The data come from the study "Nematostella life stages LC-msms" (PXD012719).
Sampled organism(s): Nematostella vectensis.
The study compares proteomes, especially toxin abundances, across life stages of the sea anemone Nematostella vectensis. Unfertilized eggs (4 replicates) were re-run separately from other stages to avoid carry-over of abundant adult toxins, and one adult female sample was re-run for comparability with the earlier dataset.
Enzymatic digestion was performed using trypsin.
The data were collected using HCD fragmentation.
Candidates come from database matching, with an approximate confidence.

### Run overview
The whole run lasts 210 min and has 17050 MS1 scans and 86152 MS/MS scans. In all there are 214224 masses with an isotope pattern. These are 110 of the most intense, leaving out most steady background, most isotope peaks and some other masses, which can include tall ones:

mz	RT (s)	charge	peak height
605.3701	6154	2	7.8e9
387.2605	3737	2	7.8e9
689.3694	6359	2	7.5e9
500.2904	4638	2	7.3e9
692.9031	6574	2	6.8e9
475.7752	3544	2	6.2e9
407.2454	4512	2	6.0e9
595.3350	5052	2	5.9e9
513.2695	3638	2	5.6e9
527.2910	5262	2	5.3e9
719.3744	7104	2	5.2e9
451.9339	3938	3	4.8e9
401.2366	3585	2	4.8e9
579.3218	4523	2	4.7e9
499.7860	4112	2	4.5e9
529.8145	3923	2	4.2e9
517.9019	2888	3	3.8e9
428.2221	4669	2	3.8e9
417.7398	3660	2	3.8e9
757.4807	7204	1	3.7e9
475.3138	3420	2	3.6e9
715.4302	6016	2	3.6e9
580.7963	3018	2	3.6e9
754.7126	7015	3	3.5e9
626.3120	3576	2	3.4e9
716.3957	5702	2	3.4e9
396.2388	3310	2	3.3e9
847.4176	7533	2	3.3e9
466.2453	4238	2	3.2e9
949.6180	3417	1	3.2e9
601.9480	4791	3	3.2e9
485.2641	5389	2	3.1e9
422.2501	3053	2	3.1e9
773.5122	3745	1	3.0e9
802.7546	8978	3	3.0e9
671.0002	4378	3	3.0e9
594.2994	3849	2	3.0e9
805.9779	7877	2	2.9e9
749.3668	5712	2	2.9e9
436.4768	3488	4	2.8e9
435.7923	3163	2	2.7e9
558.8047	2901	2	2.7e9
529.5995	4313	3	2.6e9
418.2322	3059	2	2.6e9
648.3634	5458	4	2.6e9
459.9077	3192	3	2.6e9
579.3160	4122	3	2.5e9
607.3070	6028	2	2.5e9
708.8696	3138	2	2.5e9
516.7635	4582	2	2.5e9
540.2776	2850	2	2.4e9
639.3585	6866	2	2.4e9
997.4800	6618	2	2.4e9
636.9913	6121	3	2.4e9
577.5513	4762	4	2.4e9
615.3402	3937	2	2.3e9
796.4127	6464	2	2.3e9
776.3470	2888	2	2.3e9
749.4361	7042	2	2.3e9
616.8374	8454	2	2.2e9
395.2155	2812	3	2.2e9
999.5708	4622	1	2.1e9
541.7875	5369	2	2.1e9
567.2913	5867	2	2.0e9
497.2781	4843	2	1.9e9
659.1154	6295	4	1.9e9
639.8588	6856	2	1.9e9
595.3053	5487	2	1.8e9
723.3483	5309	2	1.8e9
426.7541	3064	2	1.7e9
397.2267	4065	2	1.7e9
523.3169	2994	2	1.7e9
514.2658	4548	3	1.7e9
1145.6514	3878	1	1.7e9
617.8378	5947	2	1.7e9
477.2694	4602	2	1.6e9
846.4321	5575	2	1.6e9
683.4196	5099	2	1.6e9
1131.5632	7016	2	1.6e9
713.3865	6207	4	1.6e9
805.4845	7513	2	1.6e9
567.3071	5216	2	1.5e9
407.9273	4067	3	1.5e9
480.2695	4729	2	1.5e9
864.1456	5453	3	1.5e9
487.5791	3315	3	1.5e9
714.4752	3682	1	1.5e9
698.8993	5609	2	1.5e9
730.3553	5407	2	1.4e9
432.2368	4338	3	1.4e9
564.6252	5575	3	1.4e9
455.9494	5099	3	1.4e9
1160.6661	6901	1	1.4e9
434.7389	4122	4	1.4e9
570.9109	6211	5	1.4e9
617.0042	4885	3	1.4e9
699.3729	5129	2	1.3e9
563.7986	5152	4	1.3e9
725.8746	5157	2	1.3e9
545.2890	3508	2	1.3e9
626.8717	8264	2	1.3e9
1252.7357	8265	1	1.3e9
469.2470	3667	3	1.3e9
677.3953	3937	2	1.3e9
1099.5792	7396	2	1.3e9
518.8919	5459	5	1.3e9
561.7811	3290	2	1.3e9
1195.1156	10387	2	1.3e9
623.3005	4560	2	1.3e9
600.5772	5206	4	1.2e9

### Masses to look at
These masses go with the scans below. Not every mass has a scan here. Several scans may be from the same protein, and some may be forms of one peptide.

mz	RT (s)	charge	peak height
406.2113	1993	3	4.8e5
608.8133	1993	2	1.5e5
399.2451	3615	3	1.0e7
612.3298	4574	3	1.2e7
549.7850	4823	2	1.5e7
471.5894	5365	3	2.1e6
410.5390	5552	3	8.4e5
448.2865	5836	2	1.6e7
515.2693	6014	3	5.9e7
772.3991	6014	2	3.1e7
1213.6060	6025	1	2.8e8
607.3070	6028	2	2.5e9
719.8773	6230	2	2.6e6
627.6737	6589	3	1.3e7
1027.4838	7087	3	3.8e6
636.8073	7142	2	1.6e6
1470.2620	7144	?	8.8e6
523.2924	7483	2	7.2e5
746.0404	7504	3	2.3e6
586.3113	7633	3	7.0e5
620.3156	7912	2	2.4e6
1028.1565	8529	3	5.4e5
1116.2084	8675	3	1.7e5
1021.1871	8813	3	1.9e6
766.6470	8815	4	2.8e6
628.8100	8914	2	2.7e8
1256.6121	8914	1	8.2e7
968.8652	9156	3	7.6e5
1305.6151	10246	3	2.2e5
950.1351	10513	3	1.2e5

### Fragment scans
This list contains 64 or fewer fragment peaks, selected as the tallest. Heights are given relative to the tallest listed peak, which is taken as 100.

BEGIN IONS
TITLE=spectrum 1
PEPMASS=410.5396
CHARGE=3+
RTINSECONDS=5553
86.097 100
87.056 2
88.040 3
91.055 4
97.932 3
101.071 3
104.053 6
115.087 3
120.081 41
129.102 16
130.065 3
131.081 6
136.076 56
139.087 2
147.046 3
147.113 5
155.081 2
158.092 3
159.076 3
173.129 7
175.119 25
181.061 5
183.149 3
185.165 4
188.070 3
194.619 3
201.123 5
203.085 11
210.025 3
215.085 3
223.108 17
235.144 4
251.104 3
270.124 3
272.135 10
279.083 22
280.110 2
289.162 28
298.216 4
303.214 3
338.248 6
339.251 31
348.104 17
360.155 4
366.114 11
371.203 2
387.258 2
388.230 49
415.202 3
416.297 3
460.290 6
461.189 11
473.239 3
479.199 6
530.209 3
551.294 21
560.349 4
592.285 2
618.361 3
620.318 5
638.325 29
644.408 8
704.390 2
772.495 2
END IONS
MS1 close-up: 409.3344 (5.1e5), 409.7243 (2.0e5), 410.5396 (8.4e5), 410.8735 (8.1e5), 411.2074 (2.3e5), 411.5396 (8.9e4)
Ranking: {"M(+15.99)MSLLSYVNR": 0.60, "MM(+15.99)SLLSYVNR": 0.40}
The peaks do not settle the modification site.
From: Uncharacterized protein (NEMVEDRAFT_v1g224212, A7T9L7)
Peak assignments (top candidate):
86.097: imm(L/I)
87.056: imm(N)
104.053: imm(M)
136.076: imm(Y)
158.092: y1-NH3
173.129: int(SL-CO)
175.119: y1
194.619: y3 2+
201.123: int(SL)
215.085: b2-CH4SO
223.108: int(SY-CO)
251.104: int(SY)
272.135: y2-NH3
279.083: b2
289.162: y2
348.104: b3-H2O
366.114: b3
371.203: y3-NH3
388.230: y3
415.202: b4-CH4SO
461.189: b4-H2O
479.199: b4
551.294: y4
592.285: b5
620.318: y5-H2O
638.325: y5

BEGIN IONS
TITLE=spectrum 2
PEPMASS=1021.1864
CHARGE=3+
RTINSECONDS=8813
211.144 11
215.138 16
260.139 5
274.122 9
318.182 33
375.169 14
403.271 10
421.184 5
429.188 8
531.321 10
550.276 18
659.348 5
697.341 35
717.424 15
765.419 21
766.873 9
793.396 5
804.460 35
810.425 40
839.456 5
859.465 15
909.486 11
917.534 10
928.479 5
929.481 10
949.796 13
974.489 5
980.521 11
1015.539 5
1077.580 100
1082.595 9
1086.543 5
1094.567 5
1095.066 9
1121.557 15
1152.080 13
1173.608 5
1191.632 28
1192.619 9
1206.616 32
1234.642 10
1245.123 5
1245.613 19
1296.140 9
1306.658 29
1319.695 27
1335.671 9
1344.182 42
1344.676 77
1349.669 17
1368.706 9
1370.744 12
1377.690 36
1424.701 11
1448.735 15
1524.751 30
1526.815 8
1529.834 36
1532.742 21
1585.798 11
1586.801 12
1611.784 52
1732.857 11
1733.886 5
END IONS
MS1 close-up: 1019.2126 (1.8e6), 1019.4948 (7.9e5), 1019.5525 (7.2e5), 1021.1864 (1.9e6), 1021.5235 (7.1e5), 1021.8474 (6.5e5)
Ranking: {"WNQLKDEDKDLFPLLEC(+57.02)LSSVATALR": 0.90}
From: Importin N-terminal domain-containing protein (NEMVEDRAFT_v1g243273, A7S6U9)
Peak assignments:
429.188: b3
531.321: y5
717.424: y7
765.419: y14 2+
766.873: b12 2+
804.460: y8
917.534: y9
928.479: b15 2+
1077.580: y10
1206.616: y11
1319.695: y12
1529.834: y14
1532.742: b12
1611.784: b13-H2O

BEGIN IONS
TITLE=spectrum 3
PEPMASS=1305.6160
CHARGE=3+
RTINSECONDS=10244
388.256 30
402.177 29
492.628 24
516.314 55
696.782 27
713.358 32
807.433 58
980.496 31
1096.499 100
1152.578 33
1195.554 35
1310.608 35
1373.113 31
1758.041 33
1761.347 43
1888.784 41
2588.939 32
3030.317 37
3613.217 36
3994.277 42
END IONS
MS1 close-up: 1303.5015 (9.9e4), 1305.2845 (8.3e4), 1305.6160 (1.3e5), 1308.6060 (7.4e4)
Ranking: {"GDLTNWQQLLPTLC(+57.02)QLLDSEDYN(+0.98)VC(+57.02)EGSFGALQK with an M+1 precursor": 0.60, "other": 0.40}
From: Importin N-terminal domain-containing protein (NEMVEDRAFT_v1g243273, A7S6U9), if the peptide is right
Peak assignments:
388.256: y3
402.177: int(TNW)
516.314: y5
713.358: int(PTLC(+57.02)QL)
807.433: y8
1096.499: y10
1152.578: b10-NH3
1195.554: y11
1310.608: y12
1373.113: y24 2+

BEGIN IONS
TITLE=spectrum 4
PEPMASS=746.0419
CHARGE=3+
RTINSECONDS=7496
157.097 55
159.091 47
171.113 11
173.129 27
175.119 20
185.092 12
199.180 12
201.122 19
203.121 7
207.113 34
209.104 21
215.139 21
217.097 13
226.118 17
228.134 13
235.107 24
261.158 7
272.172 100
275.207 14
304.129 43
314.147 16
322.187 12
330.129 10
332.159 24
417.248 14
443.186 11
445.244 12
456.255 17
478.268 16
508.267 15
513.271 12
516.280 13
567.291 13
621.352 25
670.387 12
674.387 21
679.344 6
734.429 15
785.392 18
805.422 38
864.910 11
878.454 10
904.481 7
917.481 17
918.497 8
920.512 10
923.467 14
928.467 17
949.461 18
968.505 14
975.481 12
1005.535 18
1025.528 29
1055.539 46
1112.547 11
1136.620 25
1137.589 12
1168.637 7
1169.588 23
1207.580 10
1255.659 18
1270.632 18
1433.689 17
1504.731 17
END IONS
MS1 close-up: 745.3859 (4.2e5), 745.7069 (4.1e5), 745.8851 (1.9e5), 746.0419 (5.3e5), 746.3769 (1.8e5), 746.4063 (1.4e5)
Ranking: {"IFHGSPFYWAVEEGLLDPR with an M+3 precursor": 0.70, "other": 0.30}
From: Agmatinase (NEMVEDRAFT_v1g105113, A7S529), if the peptide is right
Peak assignments:
159.091: imm(W)
175.119: y1
261.158: b2
272.172: y2
670.387: y6
928.467: y8
949.461: b8

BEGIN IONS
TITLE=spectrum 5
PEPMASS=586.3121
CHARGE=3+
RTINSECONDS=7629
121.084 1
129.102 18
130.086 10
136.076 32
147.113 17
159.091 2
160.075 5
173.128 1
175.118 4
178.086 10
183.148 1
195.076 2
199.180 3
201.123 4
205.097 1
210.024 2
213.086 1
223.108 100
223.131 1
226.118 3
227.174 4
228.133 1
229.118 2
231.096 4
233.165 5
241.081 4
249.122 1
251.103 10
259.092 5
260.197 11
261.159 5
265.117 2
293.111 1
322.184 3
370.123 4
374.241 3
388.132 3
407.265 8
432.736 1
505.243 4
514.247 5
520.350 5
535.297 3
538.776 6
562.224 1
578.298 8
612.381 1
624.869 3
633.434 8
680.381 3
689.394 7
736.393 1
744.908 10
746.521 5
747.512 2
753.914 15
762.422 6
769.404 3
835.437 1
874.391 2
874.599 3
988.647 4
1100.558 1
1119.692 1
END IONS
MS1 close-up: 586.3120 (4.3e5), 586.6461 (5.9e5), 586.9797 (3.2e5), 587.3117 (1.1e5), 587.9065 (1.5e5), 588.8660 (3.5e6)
Ranking: {"SYEEEMNKILLFLK": 0.99}
From: a variant or close relative of W2 domain-containing protein (NEMVEDRAFT_v1g241916, A7S047)
Peak assignments:
129.102: y1-H2O
130.086: y1-NH3
136.076: imm(Y)
147.113: y1
199.180: int(IL-CO)
223.108: a2
227.174: int(IL)
231.096: int(EE-CO)
233.165: int(LF-CO)
241.081: int(EE-H2O)
251.103: b2
259.092: int(EE)
260.197: y2
261.159: int(LF)
265.117: int(YE-CO)
293.111: int(YE)
370.123: int(EEE-H2O)
374.241: int(LLF)
388.132: int(EEE)
407.265: y3
520.350: y4
624.869: y10 2+
633.434: y5
680.381: y11-H2O 2+
689.394: y11 2+
744.908: y12-H2O 2+
746.521: y6
753.914: y12 2+
835.437: y13 2+
874.599: y7
988.647: y8
1119.692: y9

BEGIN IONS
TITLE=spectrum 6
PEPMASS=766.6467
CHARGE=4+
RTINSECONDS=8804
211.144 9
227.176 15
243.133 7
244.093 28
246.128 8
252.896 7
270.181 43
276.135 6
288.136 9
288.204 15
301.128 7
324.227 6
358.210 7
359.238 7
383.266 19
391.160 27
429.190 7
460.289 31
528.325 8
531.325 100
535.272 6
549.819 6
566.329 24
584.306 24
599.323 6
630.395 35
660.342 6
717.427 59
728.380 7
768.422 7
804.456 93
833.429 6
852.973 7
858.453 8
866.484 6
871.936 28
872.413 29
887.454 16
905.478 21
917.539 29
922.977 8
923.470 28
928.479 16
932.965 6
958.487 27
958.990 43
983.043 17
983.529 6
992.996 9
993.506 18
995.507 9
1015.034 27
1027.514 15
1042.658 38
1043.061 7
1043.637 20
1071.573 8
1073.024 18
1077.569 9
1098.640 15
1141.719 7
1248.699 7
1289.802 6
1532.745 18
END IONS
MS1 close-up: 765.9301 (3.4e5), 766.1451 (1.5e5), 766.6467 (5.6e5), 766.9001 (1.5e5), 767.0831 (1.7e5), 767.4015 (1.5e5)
Ranking: {"WNQLKDEDKDLFPLLEC(+57.02)LSSVATALR with an M+2 precursor": 0.99}
From: Importin N-terminal domain-containing protein (NEMVEDRAFT_v1g243273, A7S6U9)
Peak assignments:
211.144: int(PL)
227.176: int(LL)
243.133: int(LE)
288.204: y2
301.128: b2
324.227: int(PLL)
358.210: int(LFP)
359.238: y3
429.190: b3
460.289: y4
531.325: y5
630.395: y6
660.342: y12 2+
717.427: y7
804.456: y8
871.936: b14 2+
917.539: y9
928.479: b15 2+
992.996: b16 2+
993.506: b16 2+ isotope
1073.024: b17 2+
1077.569: y10
1532.745: b12

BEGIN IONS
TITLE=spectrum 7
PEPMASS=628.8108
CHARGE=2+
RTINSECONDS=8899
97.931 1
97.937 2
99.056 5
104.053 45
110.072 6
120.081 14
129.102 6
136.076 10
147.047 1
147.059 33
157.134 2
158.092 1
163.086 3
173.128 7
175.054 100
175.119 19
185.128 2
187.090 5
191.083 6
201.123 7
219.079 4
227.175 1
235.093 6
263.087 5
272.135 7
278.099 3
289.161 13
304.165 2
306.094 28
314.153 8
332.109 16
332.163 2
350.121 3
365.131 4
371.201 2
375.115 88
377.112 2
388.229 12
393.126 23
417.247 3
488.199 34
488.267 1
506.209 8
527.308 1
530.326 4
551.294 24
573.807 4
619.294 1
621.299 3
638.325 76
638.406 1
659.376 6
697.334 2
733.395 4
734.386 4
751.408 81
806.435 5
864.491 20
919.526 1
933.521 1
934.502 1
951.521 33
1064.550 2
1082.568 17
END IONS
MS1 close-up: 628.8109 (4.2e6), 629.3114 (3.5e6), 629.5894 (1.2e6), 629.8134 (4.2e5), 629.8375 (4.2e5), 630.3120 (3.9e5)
Ranking: {"(+43.01)-MMSLLSYVNR": 0.90}
From: Uncharacterized protein (NEMVEDRAFT_v1g224212, A7T9L7)
Peak assignments:
104.053: imm(M)
136.076: imm(Y)
147.059: a1
158.092: y1-NH3
173.128: int(SL-CO)
175.054: b1
175.119: y1
191.083: int(MS-CO)
201.123: int(SL)
219.079: int(MS)
227.175: int(LL)
272.135: y2-NH3
278.099: a2
289.161: y2
306.094: b2
314.153: int(MSL-H2O)
332.163: int(MSL)
365.131: a3
371.201: y3-NH3
375.115: b3-H2O
388.229: y3
393.126: b3
488.199: b4-H2O
506.209: b4
551.294: y4
619.294: b5
621.299: y5-NH3
638.325: y5
733.395: y6-H2O
734.386: y6-NH3
751.408: y6
864.491: y7
933.521: y8-H2O
934.502: y8-NH3
951.521: y8
1064.550: y9-H2O
1082.568: y9

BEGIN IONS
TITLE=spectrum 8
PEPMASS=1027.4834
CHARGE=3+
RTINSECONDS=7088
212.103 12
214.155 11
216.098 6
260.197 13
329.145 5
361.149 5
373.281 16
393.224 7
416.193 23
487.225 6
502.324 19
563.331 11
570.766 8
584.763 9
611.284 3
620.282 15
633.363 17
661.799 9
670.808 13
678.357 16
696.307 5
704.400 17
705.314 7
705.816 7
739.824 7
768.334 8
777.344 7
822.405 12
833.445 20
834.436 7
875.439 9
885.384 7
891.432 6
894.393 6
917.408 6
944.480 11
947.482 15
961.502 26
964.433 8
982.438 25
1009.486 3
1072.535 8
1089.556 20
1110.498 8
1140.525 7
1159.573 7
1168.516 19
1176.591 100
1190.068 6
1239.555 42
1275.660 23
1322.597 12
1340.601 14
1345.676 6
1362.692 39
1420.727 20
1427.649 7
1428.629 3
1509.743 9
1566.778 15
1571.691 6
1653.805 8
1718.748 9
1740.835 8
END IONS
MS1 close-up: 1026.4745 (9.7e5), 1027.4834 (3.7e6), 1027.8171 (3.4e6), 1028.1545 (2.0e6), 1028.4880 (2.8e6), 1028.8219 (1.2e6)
Ranking: {"AAIHGLDGSC(+57.02)WATSSGFSVSQQEAMELLK": 0.99}
From: Profilin (NEMVEDRAFT_v1g171063, A7SIX3)
Peak assignments:
216.098: int(SQ)
260.197: y2
329.145: int(QEA)
373.281: y3
393.224: b4
502.324: y4
563.331: b6
584.763: b11 2+
611.284: b12-H2O 2+
620.282: b12 2+
633.363: y5
661.799: b13-H2O 2+
670.808: b13 2+
678.357: b7
704.400: y6
705.314: b14-H2O 2+
705.816: b14-H2O 2+ isotope
777.344: b16-H2O 2+
822.405: b9
833.445: y7
894.393: b18-H2O 2+
944.480: y8-NH3
961.502: y8
964.433: b10-H2O
982.438: b10
1072.535: y9-NH3
1089.556: y9
1140.525: a11
1159.573: y10-NH3
1168.516: b11
1176.591: y10
1239.555: b12
1275.660: y11
1322.597: b13-H2O
1340.601: b13
1345.676: y12-NH3
1362.692: y12
1427.649: b14
1509.743: y13
1566.778: y14
1571.691: b16
1653.805: y15
1718.748: b17
1740.835: y16

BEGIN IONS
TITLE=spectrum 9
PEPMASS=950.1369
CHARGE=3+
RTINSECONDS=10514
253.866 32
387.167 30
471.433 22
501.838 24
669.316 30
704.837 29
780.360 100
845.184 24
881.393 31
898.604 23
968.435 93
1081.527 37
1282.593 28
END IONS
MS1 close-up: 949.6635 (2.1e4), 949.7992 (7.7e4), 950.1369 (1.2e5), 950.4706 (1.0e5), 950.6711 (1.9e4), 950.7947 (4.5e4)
Ranking: {"QFQFPFDPDTLAFVIISTPEMFEK with an M+1 precursor": 0.60, "other": 0.40}
From: Cyanocobalamin reductase (cyanide-eliminating) (NEMVEDRAFT_v1g110826, A7SAA7), if the peptide is right
Peak assignments:
387.167: b3-NH3
780.360: y6
881.393: y7
968.435: y8
1081.527: y9

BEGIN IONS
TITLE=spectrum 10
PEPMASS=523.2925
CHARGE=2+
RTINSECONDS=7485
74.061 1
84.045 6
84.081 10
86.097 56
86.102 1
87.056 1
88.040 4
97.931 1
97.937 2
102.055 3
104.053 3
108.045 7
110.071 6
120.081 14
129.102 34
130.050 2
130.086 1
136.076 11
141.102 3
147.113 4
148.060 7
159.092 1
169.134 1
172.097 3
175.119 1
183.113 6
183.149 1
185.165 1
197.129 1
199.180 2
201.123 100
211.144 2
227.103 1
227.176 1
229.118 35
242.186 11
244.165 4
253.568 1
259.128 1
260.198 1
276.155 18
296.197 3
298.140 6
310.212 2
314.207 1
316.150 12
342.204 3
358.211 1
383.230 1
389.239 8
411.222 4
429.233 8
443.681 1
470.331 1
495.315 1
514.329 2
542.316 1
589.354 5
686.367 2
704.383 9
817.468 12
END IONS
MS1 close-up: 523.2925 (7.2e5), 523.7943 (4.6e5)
Ranking: {"DLLDSILKE": 0.98}
From: Cyanocobalamin reductase (cyanide-eliminating) (NEMVEDRAFT_v1g110826, A7SAA7)
Peak assignments:
84.045: imm(E-H2O)
84.081: imm(K-NH3)
86.097: imm(L/I)
88.040: a1
102.055: imm(E)
130.050: y1-H2O
148.060: y1
199.180: int(LL-CO)
201.123: a2
227.176: int(LL)
229.118: b2
242.186: int(LK)
259.128: y2-NH3
276.155: y2
298.140: int(LDS-H2O)
314.207: a3
316.150: int(LDS)
342.204: b3
389.239: y3
429.233: int(LLDS)
589.354: y5
686.367: y6-H2O
704.383: y6
817.468: y7

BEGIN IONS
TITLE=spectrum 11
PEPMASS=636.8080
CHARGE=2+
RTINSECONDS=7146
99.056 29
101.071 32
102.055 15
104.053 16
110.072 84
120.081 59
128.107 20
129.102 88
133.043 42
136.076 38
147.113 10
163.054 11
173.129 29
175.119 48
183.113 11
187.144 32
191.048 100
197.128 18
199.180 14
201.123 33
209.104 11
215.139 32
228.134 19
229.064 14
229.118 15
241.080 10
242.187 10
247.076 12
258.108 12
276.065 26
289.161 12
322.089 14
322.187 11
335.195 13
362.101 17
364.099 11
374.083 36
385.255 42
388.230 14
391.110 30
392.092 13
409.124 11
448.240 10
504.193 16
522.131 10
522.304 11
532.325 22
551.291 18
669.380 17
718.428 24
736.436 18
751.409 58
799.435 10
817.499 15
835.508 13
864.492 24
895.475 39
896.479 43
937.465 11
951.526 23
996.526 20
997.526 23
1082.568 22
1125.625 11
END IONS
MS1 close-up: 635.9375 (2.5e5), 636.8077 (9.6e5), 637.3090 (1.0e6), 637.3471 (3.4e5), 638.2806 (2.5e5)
Relative to scan 7, this peptide measures about 15.99 Da heavier. Shared peaks include that scan's y1, y2, y3, y4, y6, y7, y8 and y9. Moved by the same mass: that scan's b1 to 191.048, b2 to 322.089, b3 to 409.124.
Ranking: {"(+43.01)-M(+15.99)MSLLSYVNR": 0.90}
From: Uncharacterized protein (NEMVEDRAFT_v1g224212, A7T9L7)
Peak assignments:
104.053: imm(M)
136.076: imm(Y)
163.054: a1
175.119: y1
191.048: b1
289.161: y2
322.089: b2
388.230: y3
391.110: b3-H2O
409.124: b3
504.193: b4-H2O
551.291: y4
751.409: y6
864.492: y7
951.526: y8
1082.568: y9

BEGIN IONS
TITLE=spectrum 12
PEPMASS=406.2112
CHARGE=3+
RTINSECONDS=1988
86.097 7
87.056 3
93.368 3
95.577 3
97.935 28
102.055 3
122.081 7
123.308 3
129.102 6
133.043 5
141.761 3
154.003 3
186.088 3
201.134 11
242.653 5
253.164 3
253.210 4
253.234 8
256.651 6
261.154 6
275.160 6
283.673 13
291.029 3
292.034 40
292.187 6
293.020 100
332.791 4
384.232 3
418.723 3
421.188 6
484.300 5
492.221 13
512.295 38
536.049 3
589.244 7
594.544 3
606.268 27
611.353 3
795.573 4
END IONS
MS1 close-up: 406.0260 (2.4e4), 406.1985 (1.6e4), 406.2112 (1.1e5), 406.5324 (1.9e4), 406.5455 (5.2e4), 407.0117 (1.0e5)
Ranking: {"LRNQVNAC(+57.02)NK": 0.99}
From: Uncharacterized protein (NEMVEDRAFT_v1g224212, A7T9L7)
Peak assignments:
86.097: imm(L/I)
87.056: imm(N)
129.102: y1-H2O
133.043: imm(C(cam))
253.164: b2-NH3
256.651: b4 2+
261.154: y2
384.232: b3
421.188: y3
484.300: a4
492.221: y4
512.295: b4
589.244: y5-NH3
606.268: y5
611.353: b5

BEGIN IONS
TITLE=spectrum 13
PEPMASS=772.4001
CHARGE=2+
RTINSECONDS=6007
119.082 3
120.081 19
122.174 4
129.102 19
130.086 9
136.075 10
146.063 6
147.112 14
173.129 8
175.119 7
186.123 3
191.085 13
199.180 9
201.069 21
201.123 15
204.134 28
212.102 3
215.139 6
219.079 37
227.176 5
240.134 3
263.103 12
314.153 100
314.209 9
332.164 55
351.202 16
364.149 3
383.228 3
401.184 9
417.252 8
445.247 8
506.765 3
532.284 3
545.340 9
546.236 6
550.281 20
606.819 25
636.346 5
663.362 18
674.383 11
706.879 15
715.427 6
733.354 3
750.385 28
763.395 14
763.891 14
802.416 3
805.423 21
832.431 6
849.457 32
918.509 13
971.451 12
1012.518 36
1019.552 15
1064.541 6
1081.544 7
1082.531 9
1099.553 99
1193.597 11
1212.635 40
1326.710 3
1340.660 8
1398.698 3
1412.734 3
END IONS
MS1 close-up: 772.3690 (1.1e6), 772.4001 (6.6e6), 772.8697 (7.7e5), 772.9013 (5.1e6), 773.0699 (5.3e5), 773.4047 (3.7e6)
Ranking: {"MSLLSYVNREFGK": 0.99}
From: Uncharacterized protein (NEMVEDRAFT_v1g224212, A7T9L7)
Peak assignments:
120.081: imm(F)
129.102: y1-H2O
130.086: y1-NH3
136.075: imm(Y)
147.112: y1
173.129: int(SL-CO)
186.123: y2-H2O
191.085: a2
199.180: int(LL-CO)
201.069: b2-H2O
201.123: int(SL)
204.134: y2
219.079: b2
227.176: int(LL)
314.153: b3-H2O
314.209: int(SLL)
332.164: b3
351.202: y3
417.252: a4
445.247: b4
506.765: y8 2+
532.284: b5
550.281: y9 2+
606.819: y10 2+
636.346: y5
663.362: y11 2+
706.879: y12 2+
750.385: y6
763.395: parent-H2O 2+
763.891: parent-NH3 2+
832.431: y7-NH3
849.457: y7
1012.518: y8
1081.544: y9-H2O
1082.531: y9-NH3
1099.553: y9
1193.597: b10
1212.635: y10
1340.660: b11

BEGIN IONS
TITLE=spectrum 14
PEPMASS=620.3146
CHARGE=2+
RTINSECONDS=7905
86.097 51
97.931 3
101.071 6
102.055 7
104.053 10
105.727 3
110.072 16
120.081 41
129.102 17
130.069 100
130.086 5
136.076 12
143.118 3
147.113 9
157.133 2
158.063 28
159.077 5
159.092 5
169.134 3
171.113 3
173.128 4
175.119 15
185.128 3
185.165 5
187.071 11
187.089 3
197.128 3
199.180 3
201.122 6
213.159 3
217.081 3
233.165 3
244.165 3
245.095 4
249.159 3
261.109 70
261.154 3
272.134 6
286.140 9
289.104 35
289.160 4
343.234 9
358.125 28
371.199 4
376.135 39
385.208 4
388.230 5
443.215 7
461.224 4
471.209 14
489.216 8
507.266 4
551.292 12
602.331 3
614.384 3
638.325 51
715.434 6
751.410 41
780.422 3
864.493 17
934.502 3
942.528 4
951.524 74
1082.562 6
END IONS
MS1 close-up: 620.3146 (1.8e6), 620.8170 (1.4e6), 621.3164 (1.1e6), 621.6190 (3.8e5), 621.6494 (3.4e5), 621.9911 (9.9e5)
Compared with scan 7, the neutral mass is about 16.99 Da lighter. The peaks in common include that scan's y2, y3, y4, y5, y6, y7, y8 and y9. Moved by the same mass: scan 7's b1 to 158.063, b2 to 289.104, b3 to 376.135, b4 to 489.216.
Ranking: {"(+26.02)-MMSLLSYVNR": 0.85, "other": 0.15}
From: Uncharacterized protein (NEMVEDRAFT_v1g224212, A7T9L7)
Peak assignments:
86.097: imm(L/I)
104.053: imm(M)
130.069: a1
136.076: imm(Y)
158.063: b1
173.128: int(SL-CO)
175.119: y1
201.122: int(SL)
261.109: a2
272.134: y2-NH3
289.104: b2
289.160: y2
358.125: b3-H2O
371.199: y3-NH3
376.135: b3
388.230: y3
461.224: a4
471.209: b4-H2O
489.216: b4
551.292: y4
638.325: y5
751.410: y6
864.493: y7
934.502: y8-NH3
951.524: y8
1082.562: y9

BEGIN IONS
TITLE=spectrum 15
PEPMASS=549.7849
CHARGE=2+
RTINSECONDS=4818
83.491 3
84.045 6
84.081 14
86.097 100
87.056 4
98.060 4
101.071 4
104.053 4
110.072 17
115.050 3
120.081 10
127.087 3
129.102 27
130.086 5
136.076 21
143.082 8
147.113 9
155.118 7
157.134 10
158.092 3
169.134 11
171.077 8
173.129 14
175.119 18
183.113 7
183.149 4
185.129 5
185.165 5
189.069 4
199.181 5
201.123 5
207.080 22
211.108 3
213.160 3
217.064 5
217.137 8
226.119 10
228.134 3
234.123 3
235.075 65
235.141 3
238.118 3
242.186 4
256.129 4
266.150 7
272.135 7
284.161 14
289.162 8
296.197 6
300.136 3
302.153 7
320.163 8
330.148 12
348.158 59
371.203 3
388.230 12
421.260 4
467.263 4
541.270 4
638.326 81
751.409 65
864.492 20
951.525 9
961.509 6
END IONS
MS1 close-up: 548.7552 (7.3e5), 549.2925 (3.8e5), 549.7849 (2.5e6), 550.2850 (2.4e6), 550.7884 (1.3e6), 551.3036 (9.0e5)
Compared with scan 11, the neutral mass is about 174.05 Da lighter. Recurring here: scan 11's y1, y2, y3, y6, y7 and y8. Shifted by that mass: scan 11's b3 to 235.075 (b2 here).
Ranking: {"M(+15.99)SLLSYVNR": 0.99}
From: Uncharacterized protein (NEMVEDRAFT_v1g224212, A7T9L7)
Peak assignments:
86.097: imm(L/I)
87.056: imm(N)
104.053: imm(M)
136.076: imm(Y)
158.092: y1-NH3
171.077: b2-CH4SO
173.129: int(SL-CO)
175.119: y1
183.113: int(SL-H2O)
201.123: int(SL)
207.080: a2
217.064: b2-H2O
235.075: b2
272.135: y2-NH3
284.161: b3-CH4SO
289.162: y2
320.163: a3
330.148: b3-H2O
348.158: b3
371.203: y3-NH3
388.230: y3
467.263: y8-H2O 2+
541.270: parent-NH3 2+
638.326: y5
751.409: y6
864.492: y7
951.525: y8

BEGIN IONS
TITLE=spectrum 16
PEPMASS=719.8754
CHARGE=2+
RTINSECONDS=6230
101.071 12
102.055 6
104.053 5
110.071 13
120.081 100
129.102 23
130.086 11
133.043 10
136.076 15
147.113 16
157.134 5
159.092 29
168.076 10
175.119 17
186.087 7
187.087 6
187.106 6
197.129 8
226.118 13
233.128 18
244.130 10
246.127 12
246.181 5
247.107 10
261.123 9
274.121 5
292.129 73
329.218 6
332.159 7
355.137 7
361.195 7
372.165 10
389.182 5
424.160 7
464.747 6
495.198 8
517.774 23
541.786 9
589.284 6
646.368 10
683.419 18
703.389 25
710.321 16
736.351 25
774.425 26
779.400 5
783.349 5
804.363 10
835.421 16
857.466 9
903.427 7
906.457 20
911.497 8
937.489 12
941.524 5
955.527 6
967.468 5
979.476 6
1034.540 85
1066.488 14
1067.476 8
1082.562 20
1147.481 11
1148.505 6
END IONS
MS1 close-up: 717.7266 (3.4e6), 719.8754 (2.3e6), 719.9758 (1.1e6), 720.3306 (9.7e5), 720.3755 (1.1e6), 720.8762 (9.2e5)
Ranking: {"SGFLPYAGPVFQR": 0.99}
From: Importin N-terminal domain-containing protein (NEMVEDRAFT_v1g243273, A7S6U9)
Peak assignments:
101.071: imm(Q)
120.081: imm(F)
136.076: imm(Y)
175.119: y1
197.129: int(PV)
226.118: int(AGP)
233.128: int(PY-CO)
261.123: int(PY)
274.121: b3-H2O
292.129: b3
332.159: int(PYA)
389.182: int(PYAG)
517.774: y9 2+
646.368: y5
703.389: y6
774.425: y7
937.489: y8
1034.540: y9

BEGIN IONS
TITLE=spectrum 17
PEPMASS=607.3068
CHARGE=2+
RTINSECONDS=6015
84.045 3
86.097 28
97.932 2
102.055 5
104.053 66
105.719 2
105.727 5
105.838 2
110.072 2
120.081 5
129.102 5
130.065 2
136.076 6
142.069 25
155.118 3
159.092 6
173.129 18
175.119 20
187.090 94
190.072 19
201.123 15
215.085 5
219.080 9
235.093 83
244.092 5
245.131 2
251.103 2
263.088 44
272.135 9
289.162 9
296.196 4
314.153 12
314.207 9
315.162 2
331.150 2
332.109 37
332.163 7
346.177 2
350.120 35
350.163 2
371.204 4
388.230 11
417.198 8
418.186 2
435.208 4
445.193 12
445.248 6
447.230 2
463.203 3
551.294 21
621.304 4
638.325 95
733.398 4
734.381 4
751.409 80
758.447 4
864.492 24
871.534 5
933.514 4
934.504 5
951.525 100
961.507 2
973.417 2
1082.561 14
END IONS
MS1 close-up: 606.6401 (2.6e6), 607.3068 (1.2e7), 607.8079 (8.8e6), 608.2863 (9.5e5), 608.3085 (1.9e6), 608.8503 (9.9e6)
Compared with scan 14, this peptide measures about 26.02 Da lighter. Recurring here: that scan's y2, y3, y4, y5, y6, y7, y8 and y9. Moved by the same mass: that scan's b2 to 263.088, b3 to 350.120, b4 to 463.203.
Ranking: {"MMSLLSYVNR": 0.99}
From: Uncharacterized protein (NEMVEDRAFT_v1g224212, A7T9L7)
Peak assignments:
86.097: imm(L/I)
104.053: imm(M)
136.076: imm(Y)
173.129: int(SL-CO)
175.119: y1
201.123: int(SL)
219.080: int(MS)
235.093: a2
251.103: int(SY)
263.088: b2
272.135: y2-NH3
289.162: y2
296.196: int(SLL-H2O)
314.153: int(MSL-H2O)
314.207: int(SLL)
332.109: b3-H2O
332.163: int(MSL)
350.120: b3
371.204: y3-NH3
388.230: y3
435.208: a4
445.193: b4-H2O
445.248: int(MSLL)
463.203: b4
551.294: y4
621.304: y5-NH3
638.325: y5
733.398: y6-H2O
734.381: y6-NH3
751.409: y6
864.492: y7
933.514: y8-H2O
934.504: y8-NH3
951.525: y8
1082.561: y9

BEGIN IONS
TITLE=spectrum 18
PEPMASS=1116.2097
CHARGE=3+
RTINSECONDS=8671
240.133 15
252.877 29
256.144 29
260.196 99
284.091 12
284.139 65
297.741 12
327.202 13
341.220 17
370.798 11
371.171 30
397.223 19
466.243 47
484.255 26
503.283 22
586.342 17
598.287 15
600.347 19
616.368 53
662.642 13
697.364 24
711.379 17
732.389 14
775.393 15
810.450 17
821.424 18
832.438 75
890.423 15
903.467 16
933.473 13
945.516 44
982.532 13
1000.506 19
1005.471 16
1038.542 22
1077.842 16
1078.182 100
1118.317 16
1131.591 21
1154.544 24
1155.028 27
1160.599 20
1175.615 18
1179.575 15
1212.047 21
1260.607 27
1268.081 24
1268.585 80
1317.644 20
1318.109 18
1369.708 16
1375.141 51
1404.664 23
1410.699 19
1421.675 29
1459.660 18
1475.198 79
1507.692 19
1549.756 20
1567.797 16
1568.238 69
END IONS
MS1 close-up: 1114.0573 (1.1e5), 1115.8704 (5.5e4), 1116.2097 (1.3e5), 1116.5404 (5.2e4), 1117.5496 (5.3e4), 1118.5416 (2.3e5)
Ranking: {"IPWSLNVLDSYYDTEKC(+57.02)EWLTDIQDIK with an M+2 precursor": 0.90}
From: Glycoside hydrolase family 5 domain-containing protein (NEMVEDRAFT_v1g247291, A7STC8)
Peak assignments:
260.196: y2
327.202: int(LNV)
371.171: int(PWS)
397.223: b3
466.243: b4-H2O
484.255: b4
503.283: y4
616.368: y5
697.364: int(PWSLNV)
711.379: b6
810.450: b7
832.438: y7
945.516: y8
1038.542: b9
1077.842: y26 3+
1078.182: y26 3+ isotope
1131.591: y9
1268.081: y20 2+
1268.585: y20 2+ isotope
1317.644: y21 2+
1421.675: b23 2+

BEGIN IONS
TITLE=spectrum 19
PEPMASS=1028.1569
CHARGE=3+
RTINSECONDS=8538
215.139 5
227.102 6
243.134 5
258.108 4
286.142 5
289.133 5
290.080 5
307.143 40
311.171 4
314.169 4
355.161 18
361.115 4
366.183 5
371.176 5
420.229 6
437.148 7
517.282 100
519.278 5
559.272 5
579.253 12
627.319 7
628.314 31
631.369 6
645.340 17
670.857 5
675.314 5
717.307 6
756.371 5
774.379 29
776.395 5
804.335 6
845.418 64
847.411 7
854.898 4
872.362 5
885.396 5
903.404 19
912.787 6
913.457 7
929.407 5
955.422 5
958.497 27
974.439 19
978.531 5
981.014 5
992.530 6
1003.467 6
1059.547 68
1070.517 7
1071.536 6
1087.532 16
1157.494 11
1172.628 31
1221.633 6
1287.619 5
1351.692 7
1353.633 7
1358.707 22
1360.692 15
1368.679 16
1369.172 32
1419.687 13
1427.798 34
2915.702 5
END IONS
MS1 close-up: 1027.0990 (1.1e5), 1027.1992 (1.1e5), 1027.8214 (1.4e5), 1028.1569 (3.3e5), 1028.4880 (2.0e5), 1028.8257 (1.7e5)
Ranking: {"TQDKDESVALEAC(+57.02)EFWLTLAEQPIC(+57.02)K with an M+1 precursor": 0.99}
From: Importin N-terminal domain-containing protein (NEMVEDRAFT_v1g243273, A7S6U9)
Peak assignments:
215.139: int(LT)
243.134: int(LE)
258.108: int(EQ)
289.133: y2-H2O
290.080: int(C(+57.02)E)
307.143: y2
314.169: int(ALE)
355.161: int(EQP)
361.115: int(EAC(+57.02))
371.176: int(PIC(+57.02))
420.229: y3
437.148: int(C(+57.02)EF)
517.282: y4
628.314: y5-NH3
645.340: y5
670.857: y11-H2O 2+
717.307: b6
756.371: y6-H2O
774.379: y6
804.335: b7
845.418: y7
885.396: b8-H2O
903.404: b8
955.422: b16 2+
958.497: y8
974.439: b9
1059.547: y9
1070.517: b10-NH3
1087.532: b10
1172.628: y10
1287.619: b12
1358.707: y11
1369.172: y23 2+

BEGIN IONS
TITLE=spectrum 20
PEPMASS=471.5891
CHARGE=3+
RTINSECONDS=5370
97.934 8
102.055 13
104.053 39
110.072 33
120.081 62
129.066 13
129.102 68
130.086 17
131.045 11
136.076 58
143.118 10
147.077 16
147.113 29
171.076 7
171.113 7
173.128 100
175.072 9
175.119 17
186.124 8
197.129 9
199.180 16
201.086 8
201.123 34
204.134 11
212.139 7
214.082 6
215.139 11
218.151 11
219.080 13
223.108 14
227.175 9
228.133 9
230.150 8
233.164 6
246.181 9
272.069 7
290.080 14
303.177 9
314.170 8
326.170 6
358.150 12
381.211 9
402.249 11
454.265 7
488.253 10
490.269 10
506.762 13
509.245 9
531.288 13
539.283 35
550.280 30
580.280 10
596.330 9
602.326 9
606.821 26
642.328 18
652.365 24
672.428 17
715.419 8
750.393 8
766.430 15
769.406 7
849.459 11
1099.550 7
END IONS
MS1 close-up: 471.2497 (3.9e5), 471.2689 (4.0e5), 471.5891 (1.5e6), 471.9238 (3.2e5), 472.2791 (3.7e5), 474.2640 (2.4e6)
Relative to scan 13, the neutral mass is about 131.04 Da lighter. The peaks in common include scan 13's y1, y2, y6, y7, y8 2+, y9, y9 2+ and y10 2+. Shifted by that mass: that scan's b3 to 201.123 (b2 here).
Ranking: {"SLLSYVNREFGK": 0.99}
From: Uncharacterized protein (NEMVEDRAFT_v1g224212, A7T9L7)
Peak assignments:
102.055: imm(E)
120.081: imm(F)
129.102: y1-H2O
130.086: y1-NH3
136.076: imm(Y)
147.113: y1
173.128: a2
186.124: y2-H2O
201.123: b2
204.134: y2
506.762: y8 2+
550.280: y9 2+
606.821: y10 2+
750.393: y6
849.459: y7
1099.550: y9

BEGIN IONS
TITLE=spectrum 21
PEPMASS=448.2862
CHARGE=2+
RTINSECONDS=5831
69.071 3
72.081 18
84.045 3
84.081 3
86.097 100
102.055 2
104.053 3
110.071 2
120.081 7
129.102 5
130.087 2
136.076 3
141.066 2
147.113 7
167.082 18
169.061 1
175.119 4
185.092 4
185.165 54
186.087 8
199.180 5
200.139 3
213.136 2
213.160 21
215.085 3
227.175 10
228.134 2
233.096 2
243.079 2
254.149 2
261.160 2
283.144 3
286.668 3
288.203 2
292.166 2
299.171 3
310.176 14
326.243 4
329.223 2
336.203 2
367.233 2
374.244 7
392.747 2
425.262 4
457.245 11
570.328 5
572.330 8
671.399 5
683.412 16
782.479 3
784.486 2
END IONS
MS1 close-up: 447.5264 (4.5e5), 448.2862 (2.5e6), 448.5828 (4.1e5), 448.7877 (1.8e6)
Ranking: {"IVLLFYK": 0.99}
From: W2 domain-containing protein (NEMVEDRAFT_v1g241916, A7S047)
Peak assignments:
72.081: imm(V)
84.081: imm(K-NH3)
86.097: imm(L/I)
120.081: imm(F)
129.102: y1-H2O
130.087: y1-NH3
136.076: imm(Y)
147.113: y1
185.165: a2
199.180: int(LL-CO)
213.160: b2
227.175: int(LL)
261.160: int(LF)
292.166: y2-H2O
310.176: y2
326.243: b3
374.244: int(LLF)
457.245: y3
570.328: y4
683.412: y5
782.479: y6
Probably co-isolated: EMANLLVFHIR/3 at m/z 448.25, with y1 175.119, y2 288.203, y3 425.262, y4 572.330, y5 671.399, y6 784.486

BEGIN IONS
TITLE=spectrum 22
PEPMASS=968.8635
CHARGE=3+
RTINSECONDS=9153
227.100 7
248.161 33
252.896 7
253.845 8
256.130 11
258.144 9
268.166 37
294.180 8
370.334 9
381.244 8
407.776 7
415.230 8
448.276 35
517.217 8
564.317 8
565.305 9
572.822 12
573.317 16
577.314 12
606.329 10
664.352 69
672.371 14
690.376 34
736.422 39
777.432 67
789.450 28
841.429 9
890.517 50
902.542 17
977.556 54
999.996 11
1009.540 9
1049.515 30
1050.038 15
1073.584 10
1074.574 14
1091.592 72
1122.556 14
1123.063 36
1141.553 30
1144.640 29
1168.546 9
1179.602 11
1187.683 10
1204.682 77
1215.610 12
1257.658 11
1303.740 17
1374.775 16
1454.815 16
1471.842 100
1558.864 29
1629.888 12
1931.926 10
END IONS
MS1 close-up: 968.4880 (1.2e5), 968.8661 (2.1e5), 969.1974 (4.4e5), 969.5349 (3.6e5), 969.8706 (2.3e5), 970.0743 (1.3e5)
Ranking: {"LAFTTGVVLANGMASPAVLNSLLSESLTK": 0.99}
From: W2 domain-containing protein (NEMVEDRAFT_v1g241916, A7S047)
Peak assignments:
248.161: y2
256.130: int(ASP)
258.144: int(TGV)
268.166: int(PAV)
415.230: b4-H2O
448.276: y4
577.314: y5
664.352: y6
672.371: b7-H2O
690.376: b7
736.422: y14 2+
777.432: y7
789.450: b8
890.517: y8
902.542: b9
977.556: y9
1050.038: y21-NH3 2+
1073.584: y10-H2O
1074.574: y10-NH3
1091.592: y10
1144.640: b12
1204.682: y11
1257.658: b13-H2O
1303.740: y12
1374.775: y13
1454.815: y14-NH3
1471.842: y14
1558.864: y15
1629.888: y16

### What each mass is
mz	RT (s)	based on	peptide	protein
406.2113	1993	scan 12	LRNQVNAC(+57.02)NK	Uncharacterized protein (A7T9L7)
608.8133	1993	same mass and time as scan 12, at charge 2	LRNQVNAC(+57.02)NK	Uncharacterized protein (A7T9L7)
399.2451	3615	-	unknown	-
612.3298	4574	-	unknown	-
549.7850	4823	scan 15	M(+15.99)SLLSYVNR	Uncharacterized protein (A7T9L7)
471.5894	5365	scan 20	SLLSYVNREFGK	Uncharacterized protein (A7T9L7)
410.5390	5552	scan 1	M(+15.99)MSLLSYVNR (site uncertain)	Uncharacterized protein (A7T9L7)
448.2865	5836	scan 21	IVLLFYK	W2 domain-containing protein (A7S047)
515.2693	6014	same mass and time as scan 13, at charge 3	MSLLSYVNREFGK	Uncharacterized protein (A7T9L7)
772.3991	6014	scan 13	MSLLSYVNREFGK	Uncharacterized protein (A7T9L7)
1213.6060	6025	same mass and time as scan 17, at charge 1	MMSLLSYVNR	Uncharacterized protein (A7T9L7)
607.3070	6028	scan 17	MMSLLSYVNR	Uncharacterized protein (A7T9L7)
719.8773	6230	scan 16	SGFLPYAGPVFQR	Importin N-terminal domain-containing protein (A7S6U9)
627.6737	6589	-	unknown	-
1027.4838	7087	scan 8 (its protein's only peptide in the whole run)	AAIHGLDGSC(+57.02)WATSSGFSVSQQEAMELLK	Profilin (A7SIX3) (rests on one peptide)
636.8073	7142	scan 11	(+43.01)-M(+15.99)MSLLSYVNR	Uncharacterized protein (A7T9L7)
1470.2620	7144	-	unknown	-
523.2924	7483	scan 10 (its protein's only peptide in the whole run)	DLLDSILKE	Cyanocobalamin reductase (cyanide-eliminating) (A7SAA7) (rests on one peptide)
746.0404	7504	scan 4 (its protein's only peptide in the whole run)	IFHGSPFYWAVEEGLLDPR with an M+3 precursor (uncertain)	Agmatinase (A7S529), if the peptide is right (rests on one peptide)
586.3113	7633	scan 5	SYEEEMNKILLFLK	a variant or close relative of W2 domain-containing protein (A7S047)
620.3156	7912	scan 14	(+26.02)-MMSLLSYVNR	Uncharacterized protein (A7T9L7)
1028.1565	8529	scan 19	TQDKDESVALEAC(+57.02)EFWLTLAEQPIC(+57.02)K with an M+1 precursor	Importin N-terminal domain-containing protein (A7S6U9)
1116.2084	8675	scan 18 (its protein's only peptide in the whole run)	IPWSLNVLDSYYDTEKC(+57.02)EWLTDIQDIK with an M+2 precursor	Glycoside hydrolase family 5 domain-containing protein (A7STC8) (rests on one peptide)
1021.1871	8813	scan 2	WNQLKDEDKDLFPLLEC(+57.02)LSSVATALR	Importin N-terminal domain-containing protein (A7S6U9)
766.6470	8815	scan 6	WNQLKDEDKDLFPLLEC(+57.02)LSSVATALR with an M+2 precursor	Importin N-terminal domain-containing protein (A7S6U9)
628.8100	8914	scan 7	(+43.01)-MMSLLSYVNR	Uncharacterized protein (A7T9L7)
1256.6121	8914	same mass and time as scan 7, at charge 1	(+43.01)-MMSLLSYVNR	Uncharacterized protein (A7T9L7)
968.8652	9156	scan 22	LAFTTGVVLANGMASPAVLNSLLSESLTK	W2 domain-containing protein (A7S047)
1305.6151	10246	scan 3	GDLTNWQQLLPTLC(+57.02)QLLDSEDYN(+0.98)VC(+57.02)EGSFGALQK with an M+1 precursor (uncertain)	Importin N-terminal domain-containing protein (A7S6U9), if the peptide is right
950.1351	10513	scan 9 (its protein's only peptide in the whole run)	QFQFPFDPDTLAFVIISTPEMFEK with an M+1 precursor (uncertain)	Cyanocobalamin reductase (cyanide-eliminating) (A7SAA7), if the peptide is right (rests on one peptide)

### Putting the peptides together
- Scans 1, 7, 11, 12, 13, 14, 15, 17 and 20: 5 peptides of Uncharacterized protein (NEMVEDRAFT_v1g224212, A7T9L7). These scans cover residues 134-157 of its 205 residues.
- Scans 2, 6, 16 and 19: 3 peptides of Importin N-terminal domain-containing protein (NEMVEDRAFT_v1g243273, A7S6U9). These scans cover residues 263-288 and 569-607 of its 886 residues. Scan 3 may belong here too.
- Scans 5, 21 and 22: 3 peptides of W2 domain-containing protein (NEMVEDRAFT_v1g241916, A7S047) or of its close relatives.